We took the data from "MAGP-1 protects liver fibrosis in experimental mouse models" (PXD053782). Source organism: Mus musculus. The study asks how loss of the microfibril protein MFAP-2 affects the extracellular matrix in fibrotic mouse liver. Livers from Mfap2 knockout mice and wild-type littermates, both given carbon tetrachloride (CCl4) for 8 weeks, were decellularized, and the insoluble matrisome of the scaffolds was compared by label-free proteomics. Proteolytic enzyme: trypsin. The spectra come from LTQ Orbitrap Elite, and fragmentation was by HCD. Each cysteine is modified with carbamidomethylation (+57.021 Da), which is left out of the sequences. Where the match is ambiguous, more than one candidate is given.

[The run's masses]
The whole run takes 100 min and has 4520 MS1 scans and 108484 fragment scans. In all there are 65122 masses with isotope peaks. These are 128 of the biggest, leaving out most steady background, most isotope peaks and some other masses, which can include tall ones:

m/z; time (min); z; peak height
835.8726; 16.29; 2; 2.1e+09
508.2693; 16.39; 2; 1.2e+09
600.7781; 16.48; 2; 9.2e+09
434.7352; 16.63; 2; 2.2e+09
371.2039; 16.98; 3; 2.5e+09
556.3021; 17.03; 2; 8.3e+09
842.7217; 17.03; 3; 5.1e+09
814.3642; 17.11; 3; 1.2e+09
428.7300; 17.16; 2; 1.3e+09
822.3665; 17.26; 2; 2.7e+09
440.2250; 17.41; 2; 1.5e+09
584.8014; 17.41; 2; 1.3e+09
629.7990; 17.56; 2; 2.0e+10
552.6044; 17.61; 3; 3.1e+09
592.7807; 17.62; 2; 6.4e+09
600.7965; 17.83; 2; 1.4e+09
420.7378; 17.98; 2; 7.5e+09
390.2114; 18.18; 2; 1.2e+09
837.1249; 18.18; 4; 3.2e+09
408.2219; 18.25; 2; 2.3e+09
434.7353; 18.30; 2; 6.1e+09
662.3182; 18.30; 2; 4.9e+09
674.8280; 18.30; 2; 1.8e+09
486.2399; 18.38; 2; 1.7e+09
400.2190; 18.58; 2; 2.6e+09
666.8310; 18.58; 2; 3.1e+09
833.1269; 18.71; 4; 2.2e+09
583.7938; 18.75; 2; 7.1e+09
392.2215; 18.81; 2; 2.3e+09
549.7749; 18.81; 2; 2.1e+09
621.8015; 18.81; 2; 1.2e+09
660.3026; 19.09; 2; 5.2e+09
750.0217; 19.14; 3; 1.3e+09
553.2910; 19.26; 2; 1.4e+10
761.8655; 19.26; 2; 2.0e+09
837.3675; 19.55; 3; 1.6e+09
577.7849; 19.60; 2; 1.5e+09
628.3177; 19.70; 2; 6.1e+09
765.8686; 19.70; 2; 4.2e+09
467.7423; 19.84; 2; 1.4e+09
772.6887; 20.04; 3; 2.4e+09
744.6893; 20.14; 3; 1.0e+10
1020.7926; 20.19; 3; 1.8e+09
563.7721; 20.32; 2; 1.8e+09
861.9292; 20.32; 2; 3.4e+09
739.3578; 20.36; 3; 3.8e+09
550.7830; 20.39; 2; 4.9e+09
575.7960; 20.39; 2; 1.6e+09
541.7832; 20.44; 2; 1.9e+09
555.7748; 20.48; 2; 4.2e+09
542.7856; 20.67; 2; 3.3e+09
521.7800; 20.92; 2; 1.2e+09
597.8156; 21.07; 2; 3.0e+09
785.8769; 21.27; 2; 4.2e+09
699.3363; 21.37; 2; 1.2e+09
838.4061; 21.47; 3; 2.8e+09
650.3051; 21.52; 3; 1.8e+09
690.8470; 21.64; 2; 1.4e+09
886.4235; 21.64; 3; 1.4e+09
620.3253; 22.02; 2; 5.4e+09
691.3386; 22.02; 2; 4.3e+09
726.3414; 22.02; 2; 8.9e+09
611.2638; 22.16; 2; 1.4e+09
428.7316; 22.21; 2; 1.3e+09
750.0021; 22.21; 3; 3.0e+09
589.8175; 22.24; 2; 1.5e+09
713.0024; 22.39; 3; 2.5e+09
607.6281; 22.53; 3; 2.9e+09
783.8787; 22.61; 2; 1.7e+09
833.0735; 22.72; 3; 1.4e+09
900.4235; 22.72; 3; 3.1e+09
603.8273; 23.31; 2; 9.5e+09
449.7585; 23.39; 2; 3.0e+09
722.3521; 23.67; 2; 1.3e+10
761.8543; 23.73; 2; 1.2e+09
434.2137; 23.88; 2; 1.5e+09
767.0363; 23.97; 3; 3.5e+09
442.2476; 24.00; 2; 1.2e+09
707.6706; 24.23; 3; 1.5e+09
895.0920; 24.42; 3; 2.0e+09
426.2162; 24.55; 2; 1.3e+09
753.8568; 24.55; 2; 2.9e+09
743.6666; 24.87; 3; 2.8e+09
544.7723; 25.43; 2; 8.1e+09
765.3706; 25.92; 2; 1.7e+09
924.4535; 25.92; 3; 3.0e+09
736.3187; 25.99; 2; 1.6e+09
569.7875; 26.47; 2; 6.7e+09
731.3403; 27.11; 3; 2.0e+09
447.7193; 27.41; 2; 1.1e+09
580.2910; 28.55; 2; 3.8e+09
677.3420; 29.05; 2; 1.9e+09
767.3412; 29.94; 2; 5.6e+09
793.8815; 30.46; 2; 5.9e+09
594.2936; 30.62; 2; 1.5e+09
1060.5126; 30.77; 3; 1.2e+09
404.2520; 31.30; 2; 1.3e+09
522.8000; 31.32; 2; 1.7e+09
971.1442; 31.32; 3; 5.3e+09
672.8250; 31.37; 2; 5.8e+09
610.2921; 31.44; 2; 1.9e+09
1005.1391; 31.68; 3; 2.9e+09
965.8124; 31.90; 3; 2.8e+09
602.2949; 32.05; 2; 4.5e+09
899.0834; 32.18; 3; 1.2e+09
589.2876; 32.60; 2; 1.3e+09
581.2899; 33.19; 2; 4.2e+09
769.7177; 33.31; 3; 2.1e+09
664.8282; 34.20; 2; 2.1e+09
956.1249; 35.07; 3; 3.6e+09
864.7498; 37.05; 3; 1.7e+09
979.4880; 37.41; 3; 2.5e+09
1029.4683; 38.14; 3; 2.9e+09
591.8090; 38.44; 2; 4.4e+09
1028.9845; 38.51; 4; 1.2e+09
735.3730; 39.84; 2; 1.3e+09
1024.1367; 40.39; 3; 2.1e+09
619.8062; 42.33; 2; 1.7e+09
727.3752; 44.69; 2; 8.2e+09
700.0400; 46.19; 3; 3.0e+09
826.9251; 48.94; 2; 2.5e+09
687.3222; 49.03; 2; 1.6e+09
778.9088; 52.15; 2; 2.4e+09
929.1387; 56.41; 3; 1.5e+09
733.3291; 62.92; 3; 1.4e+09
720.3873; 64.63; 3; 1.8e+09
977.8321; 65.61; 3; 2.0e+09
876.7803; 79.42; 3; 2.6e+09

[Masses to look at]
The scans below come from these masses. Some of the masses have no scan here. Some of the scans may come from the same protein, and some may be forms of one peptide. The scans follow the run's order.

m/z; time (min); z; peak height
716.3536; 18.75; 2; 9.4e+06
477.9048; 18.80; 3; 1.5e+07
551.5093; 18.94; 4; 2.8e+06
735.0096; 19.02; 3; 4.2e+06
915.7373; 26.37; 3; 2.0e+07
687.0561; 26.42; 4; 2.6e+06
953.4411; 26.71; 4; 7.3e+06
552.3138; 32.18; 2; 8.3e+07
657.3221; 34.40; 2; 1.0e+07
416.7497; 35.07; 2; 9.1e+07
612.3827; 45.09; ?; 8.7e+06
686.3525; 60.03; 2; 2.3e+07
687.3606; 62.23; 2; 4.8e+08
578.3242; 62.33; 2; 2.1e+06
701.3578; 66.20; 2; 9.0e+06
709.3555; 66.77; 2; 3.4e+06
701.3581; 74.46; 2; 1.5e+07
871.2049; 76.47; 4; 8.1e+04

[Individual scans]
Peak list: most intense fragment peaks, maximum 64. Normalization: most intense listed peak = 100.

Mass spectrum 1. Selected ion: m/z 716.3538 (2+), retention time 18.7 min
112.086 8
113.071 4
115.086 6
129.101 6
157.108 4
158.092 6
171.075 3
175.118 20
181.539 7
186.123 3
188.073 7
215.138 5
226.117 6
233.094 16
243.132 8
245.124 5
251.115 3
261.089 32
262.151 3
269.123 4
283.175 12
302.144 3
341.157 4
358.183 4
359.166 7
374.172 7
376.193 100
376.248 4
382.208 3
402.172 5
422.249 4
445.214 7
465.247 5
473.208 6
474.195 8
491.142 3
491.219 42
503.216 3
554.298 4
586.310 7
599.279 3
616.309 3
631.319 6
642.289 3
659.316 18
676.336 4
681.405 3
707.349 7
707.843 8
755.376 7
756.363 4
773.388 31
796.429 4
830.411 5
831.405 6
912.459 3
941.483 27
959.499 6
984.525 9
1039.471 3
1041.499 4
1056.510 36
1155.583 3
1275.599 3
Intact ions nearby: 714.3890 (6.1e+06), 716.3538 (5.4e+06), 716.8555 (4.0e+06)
Fragment annotation:
y1 +R: 175.12
y2 +S: 262.15
y4 +GG: 376.19
y5 +D: 491.22
y7 +GK: 676.34
y8 +P: 773.39
y9++ +R: 465.25
y11++ +LE: 586.31
b2 +ME: 261.09
b3 +L: 374.17
b4 +E: 503.22
b5 +R: 659.32
b6 +P: 756.36
b8 +GK: 941.48
b9 +D: 1056.51
y1-H2O: 157.11
y1-NH3: 158.09
y2-NH3: 245.12
y3-NH3: 302.14
y4-H2O: 358.18
y4-NH3: 359.17
y5-H2O: 473.21
y5-NH3: 474.20
y8-H2O: 755.38
y9-NH3: 912.46
y10-NH3: 1041.50
b5-NH3: 642.29
a2: 233.09
a5: 631.32
parent-H2O++: 707.35
parent-NH3++: 707.84
int. GK: 186.12
int. EL-CO: 215.14
int. EL: 243.13
int. PGK: 283.18
imm R-NH3: 112.09
Sequence: MELERPGKDGGSR
Estimated probability: 99%
From: Fibrinogen alpha chain (Fga, E9PV24)

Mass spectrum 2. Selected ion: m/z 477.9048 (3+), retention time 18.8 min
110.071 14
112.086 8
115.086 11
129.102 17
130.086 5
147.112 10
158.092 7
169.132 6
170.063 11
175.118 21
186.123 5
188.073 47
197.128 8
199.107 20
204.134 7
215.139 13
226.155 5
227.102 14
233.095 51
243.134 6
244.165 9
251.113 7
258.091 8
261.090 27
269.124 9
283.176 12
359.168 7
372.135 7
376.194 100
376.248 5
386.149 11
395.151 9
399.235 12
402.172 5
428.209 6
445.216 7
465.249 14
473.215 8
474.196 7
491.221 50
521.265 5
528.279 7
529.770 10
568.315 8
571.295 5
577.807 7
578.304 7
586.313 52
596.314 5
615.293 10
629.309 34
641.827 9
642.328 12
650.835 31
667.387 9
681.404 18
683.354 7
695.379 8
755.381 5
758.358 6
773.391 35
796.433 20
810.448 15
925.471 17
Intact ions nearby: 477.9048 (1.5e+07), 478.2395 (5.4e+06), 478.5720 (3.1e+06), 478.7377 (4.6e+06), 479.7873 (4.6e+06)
The same neutral mass as scan 1, at another charge and at about the same time. The peaks in common include scan 1's b2, y1, y4, y5, y8, y9++ and y11++.
Fragment annotation:
y1 +R: 175.12
y4 +GGS: 376.19
y5 +D: 491.22
y8 +PGK: 773.39
y9++ +R: 465.25
y10++ +E: 529.77
y11++ +L: 586.31
y12++ +E: 650.84
b2 +ME: 261.09
y1-NH3: 158.09
y4-NH3: 359.17
y5-H2O: 473.22
y5-NH3: 474.20
y8-H2O: 755.38
y12-H2O++: 641.83
a2: 233.10
int. GK: 186.12
int. EL-CO: 215.14
int. EL: 243.13
int. PGK: 283.18
int. LER: 399.24
int. ELER: 528.28
imm R-NH3: 112.09
y12-H2O++ iso1: 642.33
Sequence: MELERPGKDGGSR
Estimated probability: 99%
From: Fibrinogen alpha chain (Fga, E9PV24)

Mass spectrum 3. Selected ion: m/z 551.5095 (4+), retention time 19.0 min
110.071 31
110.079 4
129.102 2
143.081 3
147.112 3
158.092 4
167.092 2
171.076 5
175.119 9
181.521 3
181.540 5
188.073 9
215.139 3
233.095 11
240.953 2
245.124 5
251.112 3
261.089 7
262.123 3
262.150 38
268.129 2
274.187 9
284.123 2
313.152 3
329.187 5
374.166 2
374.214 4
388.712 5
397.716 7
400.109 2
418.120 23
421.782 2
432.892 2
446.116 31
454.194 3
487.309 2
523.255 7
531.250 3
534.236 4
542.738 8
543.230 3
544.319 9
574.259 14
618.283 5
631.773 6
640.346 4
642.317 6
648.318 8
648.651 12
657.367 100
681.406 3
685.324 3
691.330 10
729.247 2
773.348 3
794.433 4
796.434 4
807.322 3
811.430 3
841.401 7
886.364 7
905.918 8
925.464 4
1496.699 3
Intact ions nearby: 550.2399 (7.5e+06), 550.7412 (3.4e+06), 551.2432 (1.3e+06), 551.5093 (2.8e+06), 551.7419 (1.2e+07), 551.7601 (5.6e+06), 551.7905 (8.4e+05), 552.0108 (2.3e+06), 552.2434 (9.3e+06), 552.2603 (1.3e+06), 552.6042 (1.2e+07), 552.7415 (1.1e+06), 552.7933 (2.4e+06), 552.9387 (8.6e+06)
Compared with scan 1, the neutral mass is about 771.32 Da heavier. The peaks in common include that scan's b2, y1 and y2.
Fragment annotation:
y1 +R: 175.12
y2 +S: 262.15
y5 +PGD: 531.25
y6 +S: 618.28
y12++: 574.26
y13++ +D: 631.77
y19+++: 648.32
y20+++ +E: 691.33
b2 +ME: 261.09
y1-NH3: 158.09
y2-NH3: 245.12
a2: 233.10
y19+++ iso1: 648.65
Sequence: MELERPGKDGGSRGDSPGDSR
Estimated probability: 90%
From: Fibrinogen alpha chain (Fga, E9PV24)

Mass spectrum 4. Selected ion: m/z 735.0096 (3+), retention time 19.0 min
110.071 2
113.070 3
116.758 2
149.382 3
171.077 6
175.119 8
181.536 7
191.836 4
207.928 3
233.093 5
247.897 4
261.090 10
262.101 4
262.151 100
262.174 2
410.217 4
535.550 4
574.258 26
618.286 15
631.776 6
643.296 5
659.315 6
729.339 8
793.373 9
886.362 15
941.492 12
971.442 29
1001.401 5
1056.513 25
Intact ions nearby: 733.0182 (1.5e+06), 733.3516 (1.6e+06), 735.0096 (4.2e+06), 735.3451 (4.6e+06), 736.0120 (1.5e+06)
The same neutral mass as scan 3, at another charge and at about the same time. The peaks in common include scan 3's b2, y1, y2, y6, y12++ and y13++.
Fragment annotation:
y1 +R: 175.12
y2 +S: 262.15
y6: 618.29
y12++: 574.26
y13++ +D: 631.78
b2 +ME: 261.09
b5 +LER: 659.32
b8 +PGK: 941.49
b9 +D: 1056.51
b15++: 793.37
b19++: 971.44
a2: 233.09
parent-NH3+++: 729.34
Sequence: MELERPGKDGGSRGDSPGDSR
Estimated probability: 90%
From: Fibrinogen alpha chain (Fga, E9PV24)

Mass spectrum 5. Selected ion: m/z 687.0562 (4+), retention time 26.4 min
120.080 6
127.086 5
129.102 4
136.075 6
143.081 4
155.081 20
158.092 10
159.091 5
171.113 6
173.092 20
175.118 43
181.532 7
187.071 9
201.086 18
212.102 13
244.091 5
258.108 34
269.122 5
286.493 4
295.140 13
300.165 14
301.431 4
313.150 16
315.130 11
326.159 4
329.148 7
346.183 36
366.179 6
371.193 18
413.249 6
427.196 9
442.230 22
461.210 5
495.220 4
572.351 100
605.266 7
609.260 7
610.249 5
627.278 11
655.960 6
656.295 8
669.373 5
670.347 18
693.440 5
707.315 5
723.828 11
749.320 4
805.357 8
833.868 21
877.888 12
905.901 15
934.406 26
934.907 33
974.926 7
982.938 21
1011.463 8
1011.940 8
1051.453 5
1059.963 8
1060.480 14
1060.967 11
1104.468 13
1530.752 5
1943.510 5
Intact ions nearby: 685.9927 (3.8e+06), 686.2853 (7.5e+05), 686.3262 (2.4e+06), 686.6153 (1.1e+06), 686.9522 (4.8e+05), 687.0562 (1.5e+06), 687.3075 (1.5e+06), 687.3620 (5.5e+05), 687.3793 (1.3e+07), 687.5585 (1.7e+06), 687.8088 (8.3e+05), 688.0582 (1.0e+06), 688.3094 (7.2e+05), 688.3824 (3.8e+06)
Fragment annotation:
y1 +R: 175.12
y3 +GN: 346.18
y4 +D: 461.21
y6 +GS: 605.27
y8 +GS: 749.32
y12: 1104.47
y14++ +WR: 723.83
y15++ +Y: 805.36
y16++ +G: 833.87
y18++ +GS: 905.90
y19++ +G: 934.41
y20++ +P: 982.94
y21++ +G: 1011.46
y22++ +P: 1059.96
b2 +AE: 201.09
b3 +N: 315.13
b6 +PTN: 627.28
y1-NH3: 158.09
y22-NH3++: 1051.45
b5-H2O: 495.22
b6-H2O: 609.26
b6-NH3: 610.25
a2: 173.09
int. PG-CO: 127.09
int. PG: 155.08
int. NP: 212.10
int. EN: 244.09
int. NPG: 269.12
int. NPT-H2O: 295.14
int. NPT: 313.15
int. NPGP: 366.18
int. NPTN: 427.20
imm Y: 136.08
imm W: 159.09
y19++ iso1: 934.91
Sequence: AENPTNPGPGGSGYWRPGNSGSGSDGNR
Estimated probability: 99%
From: Fibrinogen alpha chain (Fga, E9PV24)

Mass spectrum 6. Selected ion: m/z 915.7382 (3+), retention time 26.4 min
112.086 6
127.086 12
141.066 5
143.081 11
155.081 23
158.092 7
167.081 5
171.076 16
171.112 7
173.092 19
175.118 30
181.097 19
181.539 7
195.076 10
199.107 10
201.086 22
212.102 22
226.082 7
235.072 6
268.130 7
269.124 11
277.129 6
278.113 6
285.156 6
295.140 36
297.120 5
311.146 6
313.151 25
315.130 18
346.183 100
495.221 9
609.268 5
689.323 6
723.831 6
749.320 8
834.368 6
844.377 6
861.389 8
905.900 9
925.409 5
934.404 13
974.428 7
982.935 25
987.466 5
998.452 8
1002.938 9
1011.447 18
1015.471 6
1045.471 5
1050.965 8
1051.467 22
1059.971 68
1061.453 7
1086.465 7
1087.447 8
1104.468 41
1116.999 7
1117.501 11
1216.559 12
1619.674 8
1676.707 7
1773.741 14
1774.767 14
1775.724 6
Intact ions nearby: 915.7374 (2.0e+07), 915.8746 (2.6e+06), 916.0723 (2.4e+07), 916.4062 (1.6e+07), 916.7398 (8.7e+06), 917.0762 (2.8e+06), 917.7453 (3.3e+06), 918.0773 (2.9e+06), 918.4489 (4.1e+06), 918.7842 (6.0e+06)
The same neutral mass as scan 5, in a different charge state and at about the same time. The peaks in common include that scan's y8, y12, y14++, y18++, y19++, y20++, y21++ and y22++.
Fragment annotation:
y1 +R: 175.12
y3 +GN: 346.18
y8: 749.32
y12: 1104.47
y14++ +WR: 723.83
y18++: 905.90
y19++ +G: 934.40
y20++ +P: 982.94
y21++ +G: 1011.45
y22++ +P: 1059.97
y23++ +N: 1117.00
b2 +AE: 201.09
b3 +N: 315.13
y1-NH3: 158.09
y12-H2O: 1086.47
y12-NH3: 1087.45
y19-H2O++: 925.41
y21-NH3++: 1002.94
y22-H2O++: 1050.97
y22-NH3++: 1051.47
b3-H2O: 297.12
b5-H2O: 495.22
b6-H2O: 609.27
b11-H2O: 974.43
b12-H2O: 1061.45
a2: 173.09
int. PG-CO: 127.09
int. PG: 155.08
int. PT-CO: 171.11
int. PT-H2O: 181.10
int. PT: 199.11
int. NP: 212.10
int. NPG: 269.12
int. NPT-H2O: 295.14
int. NPT: 313.15
imm R-NH3: 112.09
y23++ iso1: 1117.50
Sequence: AENPTNPGPGGSGYWRPGNSGSGSDGNR
Estimated probability: 90%
From: Fibrinogen alpha chain (Fga, E9PV24)

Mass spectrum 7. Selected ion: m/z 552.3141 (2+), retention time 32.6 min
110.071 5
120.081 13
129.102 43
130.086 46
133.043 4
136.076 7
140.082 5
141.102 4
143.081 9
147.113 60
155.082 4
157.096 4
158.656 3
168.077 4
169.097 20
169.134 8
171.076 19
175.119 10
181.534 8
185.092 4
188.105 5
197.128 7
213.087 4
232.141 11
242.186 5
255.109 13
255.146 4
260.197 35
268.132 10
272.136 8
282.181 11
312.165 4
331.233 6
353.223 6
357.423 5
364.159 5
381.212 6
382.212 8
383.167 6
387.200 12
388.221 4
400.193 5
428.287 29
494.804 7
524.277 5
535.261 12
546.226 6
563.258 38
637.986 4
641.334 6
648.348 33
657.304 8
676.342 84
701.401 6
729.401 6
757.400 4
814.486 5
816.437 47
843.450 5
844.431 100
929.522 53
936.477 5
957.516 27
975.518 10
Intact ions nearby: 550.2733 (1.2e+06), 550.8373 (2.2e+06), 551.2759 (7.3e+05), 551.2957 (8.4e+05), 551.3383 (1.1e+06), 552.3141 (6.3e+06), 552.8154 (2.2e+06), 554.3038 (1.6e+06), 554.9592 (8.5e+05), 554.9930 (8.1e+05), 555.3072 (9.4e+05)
Fragment annotation:
y1 +K: 147.11
y2 +L: 260.20
y3 +A: 331.23
y4 +P: 428.29
y8++: 494.80
b2 +DR: 272.14
b3 +Q: 400.19
b4 +Y: 563.26
b5 +L: 676.34
b6++ +P: 387.20
b7 +A: 844.43
b8 +L: 957.52
y1-H2O: 129.10
y1-NH3: 130.09
y2-H2O: 242.19
b2-NH3: 255.11
b3-NH3: 383.17
b4-NH3: 546.23
a4: 535.26
a5: 648.35
a7: 816.44
a8: 929.52
int. PA-CO: 141.10
int. PA: 169.10
int. LPA: 282.18
imm Y: 136.08
Sequence: DRQYLPALK
Estimated probability: 99%
From: Fibrinogen alpha chain (Fga, E9PV24)

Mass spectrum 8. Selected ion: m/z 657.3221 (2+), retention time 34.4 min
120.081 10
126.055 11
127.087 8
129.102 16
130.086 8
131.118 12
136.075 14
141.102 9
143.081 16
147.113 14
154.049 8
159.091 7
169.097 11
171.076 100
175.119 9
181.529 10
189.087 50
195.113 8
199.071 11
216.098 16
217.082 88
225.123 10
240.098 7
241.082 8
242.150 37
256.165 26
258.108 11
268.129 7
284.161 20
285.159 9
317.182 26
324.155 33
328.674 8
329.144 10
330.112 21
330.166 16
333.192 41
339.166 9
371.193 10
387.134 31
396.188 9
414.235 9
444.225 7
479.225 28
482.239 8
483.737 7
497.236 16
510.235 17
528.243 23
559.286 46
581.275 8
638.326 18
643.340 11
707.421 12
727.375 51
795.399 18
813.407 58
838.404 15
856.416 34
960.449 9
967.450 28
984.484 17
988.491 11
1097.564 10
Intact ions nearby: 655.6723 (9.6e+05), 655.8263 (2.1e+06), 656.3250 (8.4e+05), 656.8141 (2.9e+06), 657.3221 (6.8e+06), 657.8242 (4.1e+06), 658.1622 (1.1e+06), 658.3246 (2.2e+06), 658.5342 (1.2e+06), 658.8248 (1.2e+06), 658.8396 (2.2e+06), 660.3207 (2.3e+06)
Fragment annotation:
y1 +K: 147.11
y2 +W: 333.19
y4 +PE: 559.29
y5++ +P: 328.67
y6 +A: 727.38
y7 +E: 856.42
y8 +Q: 984.48
y9 +L: 1097.56
b2 +SQ[+0.9840]: 217.08
b3 +L: 330.17
y1-H2O: 129.10
y1-NH3: 130.09
y3-H2O: 444.23
y5-H2O: 638.33
y7-H2O: 838.40
y8-NH3: 967.45
y8-H2O++: 483.74
b2-H2O: 199.07
a2: 189.09
int. PPE: 324.16
int. QEA: 329.14
int. Q[+0.9840]LQ: 371.19
int. PPEW: 510.24
imm W: 159.09
Sequence: SQ[+0.9840]LQEAPPEWK
Estimated probability: 99%
From: Fibrinogen alpha chain (Fga, E9PV24)

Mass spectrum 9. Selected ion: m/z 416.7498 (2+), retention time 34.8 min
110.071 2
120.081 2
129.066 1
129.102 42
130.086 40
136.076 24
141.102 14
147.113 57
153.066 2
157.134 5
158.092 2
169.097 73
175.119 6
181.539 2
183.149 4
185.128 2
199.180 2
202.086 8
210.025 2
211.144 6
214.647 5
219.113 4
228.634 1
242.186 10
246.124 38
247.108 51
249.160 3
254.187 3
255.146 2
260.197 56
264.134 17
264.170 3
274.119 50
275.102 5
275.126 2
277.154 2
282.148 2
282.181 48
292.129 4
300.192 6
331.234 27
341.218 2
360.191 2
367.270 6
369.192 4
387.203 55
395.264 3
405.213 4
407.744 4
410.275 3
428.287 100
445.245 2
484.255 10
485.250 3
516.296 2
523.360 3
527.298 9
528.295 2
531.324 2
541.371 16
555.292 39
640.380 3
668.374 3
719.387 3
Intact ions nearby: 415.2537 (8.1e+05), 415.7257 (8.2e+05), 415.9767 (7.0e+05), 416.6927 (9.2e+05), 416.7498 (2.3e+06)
Relative to scan 7, the neutral mass is about 271.13 Da lighter. Shared peaks include scan 7's y1, y2, y3 and y4. Moved by the same mass: that scan's b4 to 292.13 (b2 here), b5 to 405.21 (b3 here).
Fragment annotation:
y1 +K: 147.11
y2 +L: 260.20
y3 +A: 331.23
y4 +P: 428.29
y4++: 214.65
y5 +L: 541.37
b2 +QY: 292.13
b3 +L: 405.21
y1-H2O: 129.10
y1-NH3: 130.09
y2-H2O: 242.19
y4-H2O: 410.28
b2-H2O: 274.12
b2-NH3: 275.10
b3-H2O: 387.20
b4-H2O: 484.26
b5-H2O: 555.29
b6-H2O: 668.37
a2: 264.13
parent-H2O++: 407.74
int. PA-CO: 141.10
int. AL-CO: 157.13
int. PA: 169.10
int. LP-CO: 183.15
int. AL: 185.13
int. LP: 211.14
int. YL-CO: 249.16
int. YL: 277.15
int. LPA: 282.18
int. LPAL: 395.26
int. YLPA: 445.25
imm Y: 136.08
Sequence: QYLPALK
Estimated probability: 99%
From: Fibrinogen alpha chain (Fga, E9PV24)

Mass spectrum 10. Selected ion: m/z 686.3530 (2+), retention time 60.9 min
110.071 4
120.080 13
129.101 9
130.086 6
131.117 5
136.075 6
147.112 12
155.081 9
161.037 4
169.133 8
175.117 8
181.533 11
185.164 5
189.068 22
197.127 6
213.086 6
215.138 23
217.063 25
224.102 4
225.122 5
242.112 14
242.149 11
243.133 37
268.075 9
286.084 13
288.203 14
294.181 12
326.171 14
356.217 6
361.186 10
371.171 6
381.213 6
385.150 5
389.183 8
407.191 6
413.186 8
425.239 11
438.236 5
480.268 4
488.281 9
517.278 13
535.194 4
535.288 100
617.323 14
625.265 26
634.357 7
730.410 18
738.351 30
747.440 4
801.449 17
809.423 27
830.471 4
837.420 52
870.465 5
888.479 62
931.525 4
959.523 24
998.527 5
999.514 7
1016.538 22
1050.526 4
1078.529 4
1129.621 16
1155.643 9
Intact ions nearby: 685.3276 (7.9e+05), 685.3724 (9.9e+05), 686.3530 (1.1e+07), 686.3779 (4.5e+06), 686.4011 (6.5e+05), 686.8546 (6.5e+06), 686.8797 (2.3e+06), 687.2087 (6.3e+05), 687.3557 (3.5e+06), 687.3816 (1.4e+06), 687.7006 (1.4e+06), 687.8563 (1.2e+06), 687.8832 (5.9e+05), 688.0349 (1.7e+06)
Fragment annotation:
y1 +K: 147.11
y2 +F: 294.18
y3 +S: 381.21
y4 +G: 438.24
y5 +P: 535.29
y6 +V: 634.36
y7 +L: 747.44
y9 +PD: 959.52
y9++: 480.27
y11 +PV: 1155.64
b2 +M[+15.9949]S[-18.0106]: 217.06
b4 +PV: 413.19
b6 +PD: 625.27
b7 +L: 738.35
b8 +V: 837.42
b11 +PGS: 1078.53
y1-H2O: 129.10
y1-NH3: 130.09
y5-H2O: 517.28
y6-NH3: 617.32
y7-NH3: 730.41
a2: 189.07
a8: 809.42
a11: 1050.53
int. PG: 155.08
int. PV-CO: 169.13
int. PV: 197.13
int. PD: 213.09
int. PGS-H2O: 224.10
int. PGS: 242.11
int. PDL: 326.17
int. PGSF: 389.18
int. VPDL: 425.24
imm F: 120.08
Sequence: M[+15.9949]S[-18.0106]PVPDLVPGSFK
Estimated probability: 90%
From: Fibrinogen alpha chain (Fga, E9PV24)

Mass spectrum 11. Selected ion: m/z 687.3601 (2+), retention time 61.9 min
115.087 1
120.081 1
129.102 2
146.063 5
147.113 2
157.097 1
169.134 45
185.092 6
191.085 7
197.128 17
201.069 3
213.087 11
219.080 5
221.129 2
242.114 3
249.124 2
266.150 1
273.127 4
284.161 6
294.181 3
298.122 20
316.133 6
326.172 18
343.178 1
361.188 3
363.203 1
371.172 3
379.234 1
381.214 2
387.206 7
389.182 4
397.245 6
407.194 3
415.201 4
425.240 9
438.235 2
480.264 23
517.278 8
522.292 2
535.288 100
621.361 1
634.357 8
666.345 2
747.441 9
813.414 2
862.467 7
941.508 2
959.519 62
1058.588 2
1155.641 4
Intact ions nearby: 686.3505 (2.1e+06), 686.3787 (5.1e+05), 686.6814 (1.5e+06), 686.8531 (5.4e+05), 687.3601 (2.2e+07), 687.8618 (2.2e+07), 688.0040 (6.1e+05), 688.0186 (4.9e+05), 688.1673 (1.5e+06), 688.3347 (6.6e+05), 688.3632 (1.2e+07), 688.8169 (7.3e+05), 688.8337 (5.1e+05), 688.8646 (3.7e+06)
Against scan 10, the neutral mass is about 2.01 Da heavier. Shared peaks include scan 10's y3, y4, y5, y6, y7, y9, y9++ and y11. Shifted by that mass: scan 10's b2 to 219.08, b4 to 415.20.
Fragment annotation:
y1 +K: 147.11
y2 +F: 294.18
y3 +S: 381.21
y4 +G: 438.24
y5 +P: 535.29
y6 +V: 634.36
y7 +L: 747.44
y8 +D: 862.47
y9 +P: 959.52
y9++: 480.26
y10 +V: 1058.59
y11 +P: 1155.64
b2 +MS: 219.08
b3 +P: 316.13
b4 +V: 415.20
y1-H2O: 129.10
y3-H2O: 363.20
y5-H2O: 517.28
y9-H2O: 941.51
b2-H2O: 201.07
b3-H2O: 298.12
a2: 191.09
a4: 387.21
int. SP-CO: 157.10
int. PV-CO: 169.13
int. SP: 185.09
int. PV: 197.13
int. PD: 213.09
int. PGS: 242.11
int. SPV-H2O: 266.15
int. SPV: 284.16
int. PDL: 326.17
int. PGSF: 389.18
int. VPDL: 425.24
int. PVPDL: 522.29
int. PVPDLV: 621.36
imm F: 120.08
Sequence: MSPVPDLVPGSFK
Estimated probability: 99%
From: Fibrinogen alpha chain (Fga, E9PV24)

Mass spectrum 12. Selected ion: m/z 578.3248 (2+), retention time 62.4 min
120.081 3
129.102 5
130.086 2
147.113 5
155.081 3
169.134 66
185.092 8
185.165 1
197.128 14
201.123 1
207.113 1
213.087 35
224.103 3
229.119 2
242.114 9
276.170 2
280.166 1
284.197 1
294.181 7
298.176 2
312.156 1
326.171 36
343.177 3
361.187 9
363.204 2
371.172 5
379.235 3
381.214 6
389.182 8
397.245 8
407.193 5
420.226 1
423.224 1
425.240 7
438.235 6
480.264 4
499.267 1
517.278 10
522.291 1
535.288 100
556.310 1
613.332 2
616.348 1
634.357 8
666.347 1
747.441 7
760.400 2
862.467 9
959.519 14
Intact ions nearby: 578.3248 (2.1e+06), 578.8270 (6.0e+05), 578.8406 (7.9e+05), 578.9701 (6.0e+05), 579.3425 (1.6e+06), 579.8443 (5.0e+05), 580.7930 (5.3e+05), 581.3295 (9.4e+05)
Relative to scan 11, the neutral mass is about 218.07 Da lighter. The peaks in common include scan 11's y1, y3, y4, y5, y6, y7, y9 and y9++. Moved by the same mass: scan 11's b4 to 197.13 (b2 here).
Fragment annotation:
y1 +K: 147.11
y3 +SF: 381.21
y4 +G: 438.24
y5 +P: 535.29
y6 +V: 634.36
y7 +L: 747.44
y9 +PD: 959.52
y9++: 480.26
b2 +PV: 197.13
b3 +P: 294.18
b5 +DL: 522.29
b9: 862.47
y1-H2O: 129.10
y1-NH3: 130.09
y3-H2O: 363.20
y4-H2O: 420.23
y5-H2O: 517.28
y6-H2O: 616.35
y8-NH3++: 423.22
b3-H2O: 276.17
a2: 169.13
int. PG: 155.08
int. PD-CO: 185.09
int. DL-CO: 201.12
int. PD: 213.09
int. PGS-H2O: 224.10
int. DL: 229.12
int. PGS: 242.11
int. VPD: 312.16
int. PDL: 326.17
int. PGSF: 389.18
int. VPDL: 425.24
imm F: 120.08
Sequence: PVPDLVPGSFK
Estimated probability: 99%
From: Fibrinogen alpha chain (Fga, E9PV24)

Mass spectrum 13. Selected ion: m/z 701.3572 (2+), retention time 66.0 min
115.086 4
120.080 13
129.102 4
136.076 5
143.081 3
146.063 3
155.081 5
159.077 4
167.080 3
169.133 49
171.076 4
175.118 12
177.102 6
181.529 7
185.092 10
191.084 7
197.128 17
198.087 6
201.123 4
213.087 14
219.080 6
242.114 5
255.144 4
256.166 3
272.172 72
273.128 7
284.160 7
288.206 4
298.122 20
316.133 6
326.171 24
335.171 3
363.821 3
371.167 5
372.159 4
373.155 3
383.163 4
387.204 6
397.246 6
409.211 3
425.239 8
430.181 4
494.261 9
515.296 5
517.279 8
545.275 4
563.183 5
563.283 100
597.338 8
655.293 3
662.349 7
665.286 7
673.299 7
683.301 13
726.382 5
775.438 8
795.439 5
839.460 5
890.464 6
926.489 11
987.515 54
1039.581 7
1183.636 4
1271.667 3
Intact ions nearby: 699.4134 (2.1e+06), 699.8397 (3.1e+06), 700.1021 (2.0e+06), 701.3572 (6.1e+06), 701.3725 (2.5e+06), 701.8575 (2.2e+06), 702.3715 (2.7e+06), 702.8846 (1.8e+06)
Against scan 11, this peptide measures about 27.99 Da heavier. Recurring here: scan 11's b2 and b3. Shifted by that mass: that scan's y3 to 409.21, y5 to 563.28, y6 to 662.35, y7 to 775.44, y8 to 890.46.
Fragment annotation:
y3 +S[+27.9949]FK: 409.21
y5 +PG: 563.28
y6 +V: 662.35
y7 +L: 775.44
y8 +D: 890.46
y9 +P: 987.52
y9++: 494.26
y11 +PV: 1183.64
b2 +MS: 219.08
b3 +P: 316.13
y1-H2O: 129.10
y5-H2O: 545.28
b3-H2O: 298.12
a2: 191.08
int. SPV: 284.16
int. PDL: 326.17
int. VPDL: 425.24
imm F: 120.08
Sequence: MSPVPDLVPGS[+27.9949]FK
Estimated probability: 85%
From: Fibrinogen alpha chain (Fga, E9PV24)

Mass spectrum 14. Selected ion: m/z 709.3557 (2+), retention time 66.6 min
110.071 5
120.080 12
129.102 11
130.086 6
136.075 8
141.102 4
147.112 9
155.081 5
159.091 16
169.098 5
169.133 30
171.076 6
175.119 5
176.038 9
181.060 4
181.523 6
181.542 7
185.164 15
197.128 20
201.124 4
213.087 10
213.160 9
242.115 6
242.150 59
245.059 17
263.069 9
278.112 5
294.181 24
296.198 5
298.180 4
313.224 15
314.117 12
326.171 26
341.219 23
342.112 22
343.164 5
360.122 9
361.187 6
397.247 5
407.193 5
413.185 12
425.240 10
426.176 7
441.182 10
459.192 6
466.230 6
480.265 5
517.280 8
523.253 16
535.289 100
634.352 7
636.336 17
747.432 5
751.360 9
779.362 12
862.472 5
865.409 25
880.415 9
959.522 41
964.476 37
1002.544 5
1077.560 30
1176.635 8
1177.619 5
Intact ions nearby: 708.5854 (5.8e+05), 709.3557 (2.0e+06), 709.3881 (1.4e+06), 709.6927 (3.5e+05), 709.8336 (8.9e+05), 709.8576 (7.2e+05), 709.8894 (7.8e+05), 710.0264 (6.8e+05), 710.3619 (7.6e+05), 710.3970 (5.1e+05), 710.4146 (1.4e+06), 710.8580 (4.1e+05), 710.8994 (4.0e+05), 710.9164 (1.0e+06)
Fragment annotation:
y1 +K: 147.11
y2 +F: 294.18
y5 +PGS: 535.29
y6 +V: 634.35
y7 +L: 747.43
y8 +D: 862.47
y9 +P: 959.52
y9++: 480.27
b2 +M[+15.9949]S[+27.9949]: 263.07
b3 +P: 360.12
b4 +V: 459.19
y1-H2O: 129.10
y1-NH3: 130.09
y5-H2O: 517.28
b2-H2O: 245.06
b3-H2O: 342.11
b4-H2O: 441.18
b8-H2O: 865.41
int. PGS: 242.12
int. PDL: 326.17
int. VPDL: 425.24
imm F: 120.08
Sequence: M[+15.9949]S[+27.9949]PVPDLVPGSFK
Estimated probability: 45%
Runners-up: [+27.9949]-M[+15.9949]SPVPDLVPGSFK [45%]
The peaks do not settle the modification site.
From: Fibrinogen alpha chain (Fga, E9PV24)

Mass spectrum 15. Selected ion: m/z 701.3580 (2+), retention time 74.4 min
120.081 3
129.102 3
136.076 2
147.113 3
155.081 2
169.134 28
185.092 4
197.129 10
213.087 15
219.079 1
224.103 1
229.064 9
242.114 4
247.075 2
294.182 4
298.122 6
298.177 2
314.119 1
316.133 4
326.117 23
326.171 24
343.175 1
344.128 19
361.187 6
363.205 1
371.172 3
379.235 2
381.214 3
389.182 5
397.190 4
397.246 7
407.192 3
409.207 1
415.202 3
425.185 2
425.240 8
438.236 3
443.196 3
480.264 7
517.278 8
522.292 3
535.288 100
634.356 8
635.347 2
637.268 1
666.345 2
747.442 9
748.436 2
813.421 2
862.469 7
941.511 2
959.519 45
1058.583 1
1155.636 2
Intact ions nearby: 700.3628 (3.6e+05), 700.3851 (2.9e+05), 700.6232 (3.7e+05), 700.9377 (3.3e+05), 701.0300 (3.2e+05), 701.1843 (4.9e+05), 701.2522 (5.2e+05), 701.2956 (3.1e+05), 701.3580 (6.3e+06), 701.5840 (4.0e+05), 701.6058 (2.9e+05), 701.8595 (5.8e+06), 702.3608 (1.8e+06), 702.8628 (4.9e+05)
Relative to scan 11, this peptide measures about 28.00 Da heavier. Shared peaks include scan 11's y5, y6, y7, y8, y9, y9++, y10 and y11. Shifted by that mass: that scan's b2 to 247.08, b3 to 344.13, b4 to 443.20.
Fragment annotation:
y1 +K: 147.11
y2 +F: 294.18
y3 +S: 381.21
y4 +G: 438.24
y5 +P: 535.29
y6 +V: 634.36
y7 +L: 747.44
y8 +D: 862.47
y9 +P: 959.52
y9++: 480.26
y10 +V: 1058.58
y11 +P: 1155.64
b2 +[+27.9949]-MS: 247.08
b3 +P: 344.13
b4 +V: 443.20
y1-H2O: 129.10
y3-H2O: 363.21
y5-H2O: 517.28
y9-H2O: 941.51
b2-H2O: 229.06
b3-H2O: 326.12
b4-H2O: 425.19
b6-H2O: 637.27
a2: 219.08
a3: 316.13
a4: 415.20
int. PG: 155.08
int. PV-CO: 169.13
int. SP: 185.09
int. PV: 197.13
int. PD: 213.09
int. PGS-H2O: 224.10
int. PGS: 242.11
int. PDL: 326.17
int. PGSF: 389.18
int. PVPD: 409.21
int. VPDL: 425.24
int. PVPDL: 522.29
imm F: 120.08
Sequence: [+27.9949]-MSPVPDLVPGSFK
Estimated probability: 75%
Runners-up: MS[+27.9949]PVPDLVPGSFK [15%]
The peaks do not settle the modification site.
From: Fibrinogen alpha chain (Fga, E9PV24)

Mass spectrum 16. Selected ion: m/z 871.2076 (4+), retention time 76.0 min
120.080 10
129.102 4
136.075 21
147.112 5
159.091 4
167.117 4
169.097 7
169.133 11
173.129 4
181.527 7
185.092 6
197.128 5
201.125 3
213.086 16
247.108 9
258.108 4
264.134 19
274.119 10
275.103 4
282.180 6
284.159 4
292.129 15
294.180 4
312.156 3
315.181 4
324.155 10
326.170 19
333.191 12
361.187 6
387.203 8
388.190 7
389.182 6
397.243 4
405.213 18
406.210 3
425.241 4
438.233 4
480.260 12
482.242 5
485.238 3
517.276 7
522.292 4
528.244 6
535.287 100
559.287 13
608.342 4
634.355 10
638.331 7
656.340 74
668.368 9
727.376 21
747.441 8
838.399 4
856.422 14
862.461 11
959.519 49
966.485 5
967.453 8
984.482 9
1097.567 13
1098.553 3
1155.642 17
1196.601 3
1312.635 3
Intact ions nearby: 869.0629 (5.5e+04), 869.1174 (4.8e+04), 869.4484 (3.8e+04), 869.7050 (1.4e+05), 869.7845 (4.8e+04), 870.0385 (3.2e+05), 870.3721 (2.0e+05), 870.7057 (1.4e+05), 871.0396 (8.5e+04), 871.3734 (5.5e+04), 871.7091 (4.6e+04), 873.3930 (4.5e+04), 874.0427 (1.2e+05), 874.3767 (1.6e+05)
Relative to scan 8, this peptide measures about 2168.17 Da heavier. The peaks in common include that scan's y1, y2, y4, y6, y7, y8 and y9.
Fragment annotation:
y1 +K: 147.11
y2 +W: 333.19
y4 +PE: 559.29
y5 +P: 656.34
y6 +A: 727.38
y7 +E: 856.42
y8 +Q: 984.48
y9 +L: 1097.57
b2 +QY: 292.13
b3 +L: 405.21
y1-H2O: 129.10
y2-H2O: 315.18
y5-H2O: 638.33
y7-H2O: 838.40
y8-NH3: 967.45
b2-H2O: 274.12
b2-NH3: 275.10
b3-H2O: 387.20
b3-NH3: 388.19
b4-NH3: 485.24
b6-H2O: 668.37
a2: 264.13
int. PA: 169.10
int. PV-CO: 169.13
int. SP: 185.09
int. PV: 197.13
int. PD: 213.09
int. QE: 258.11
int. LPA: 282.18
int. SPV: 284.16
int. PVP: 294.18
int. VPD: 312.16
int. PPE: 324.16
int. PDL: 326.17
int. PGSF: 389.18
int. VPDL: 425.24
int. PGSFK: 517.28
int. PVPDL: 522.29
imm F: 120.08
imm Y: 136.08
imm W: 159.09
Sequence: QYLPALKMSPVPDLVPGSFKSQ[+0.9840]LQEAPPEWK
Estimated probability: 60%
Runners-up: QYLPALKMSPVPDLVPGSFKSQLQEAPPEWK isolated at M+1 [30%]
Deamidation and a 13C precursor both add about 1 Da.
From: Fibrinogen alpha chain (Fga, E9PV24)

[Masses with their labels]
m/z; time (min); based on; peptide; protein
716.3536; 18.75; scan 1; MELERPGKDGGSR; Fga
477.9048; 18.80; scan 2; MELERPGKDGGSR; Fga
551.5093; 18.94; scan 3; MELERPGKDGGSRGDSPGDSR; Fga
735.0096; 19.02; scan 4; MELERPGKDGGSRGDSPGDSR; Fga
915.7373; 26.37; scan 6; AENPTNPGPGGSGYWRPGNSGSGSDGNR; Fga
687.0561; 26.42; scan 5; AENPTNPGPGGSGYWRPGNSGSGSDGNR; Fga
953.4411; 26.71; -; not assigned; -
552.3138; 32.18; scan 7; DRQYLPALK; Fga
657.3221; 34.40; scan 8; SQ[+0.9840]LQEAPPEWK; Fga
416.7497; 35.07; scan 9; QYLPALK; Fga
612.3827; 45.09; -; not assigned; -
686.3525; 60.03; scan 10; M[+15.9949]S[-18.0106]PVPDLVPGSFK; Fga
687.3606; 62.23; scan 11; MSPVPDLVPGSFK; Fga
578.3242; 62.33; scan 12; PVPDLVPGSFK; Fga
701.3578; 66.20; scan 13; MSPVPDLVPGS[+27.9949]FK; Fga
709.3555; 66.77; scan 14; M[+15.9949]S[+27.9949]PVPDLVPGSFK (site uncertain); Fga
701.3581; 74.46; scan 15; [+27.9949]-MSPVPDLVPGSFK (site uncertain); Fga
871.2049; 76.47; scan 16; QYLPALKMSPVPDLVPGSFKSQ[+0.9840]LQEAPPEWK (uncertain); Fga

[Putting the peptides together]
- Scans 1, 2, 3, 4, 5, 6, 7, 8, 9, 10, 11, 12, 13, 14, 15 and 16: 9 peptides of Fibrinogen alpha chain (Fga, E9PV24). These scans cover residues 218-250, 260-280 and 296-323 of its 789 residues.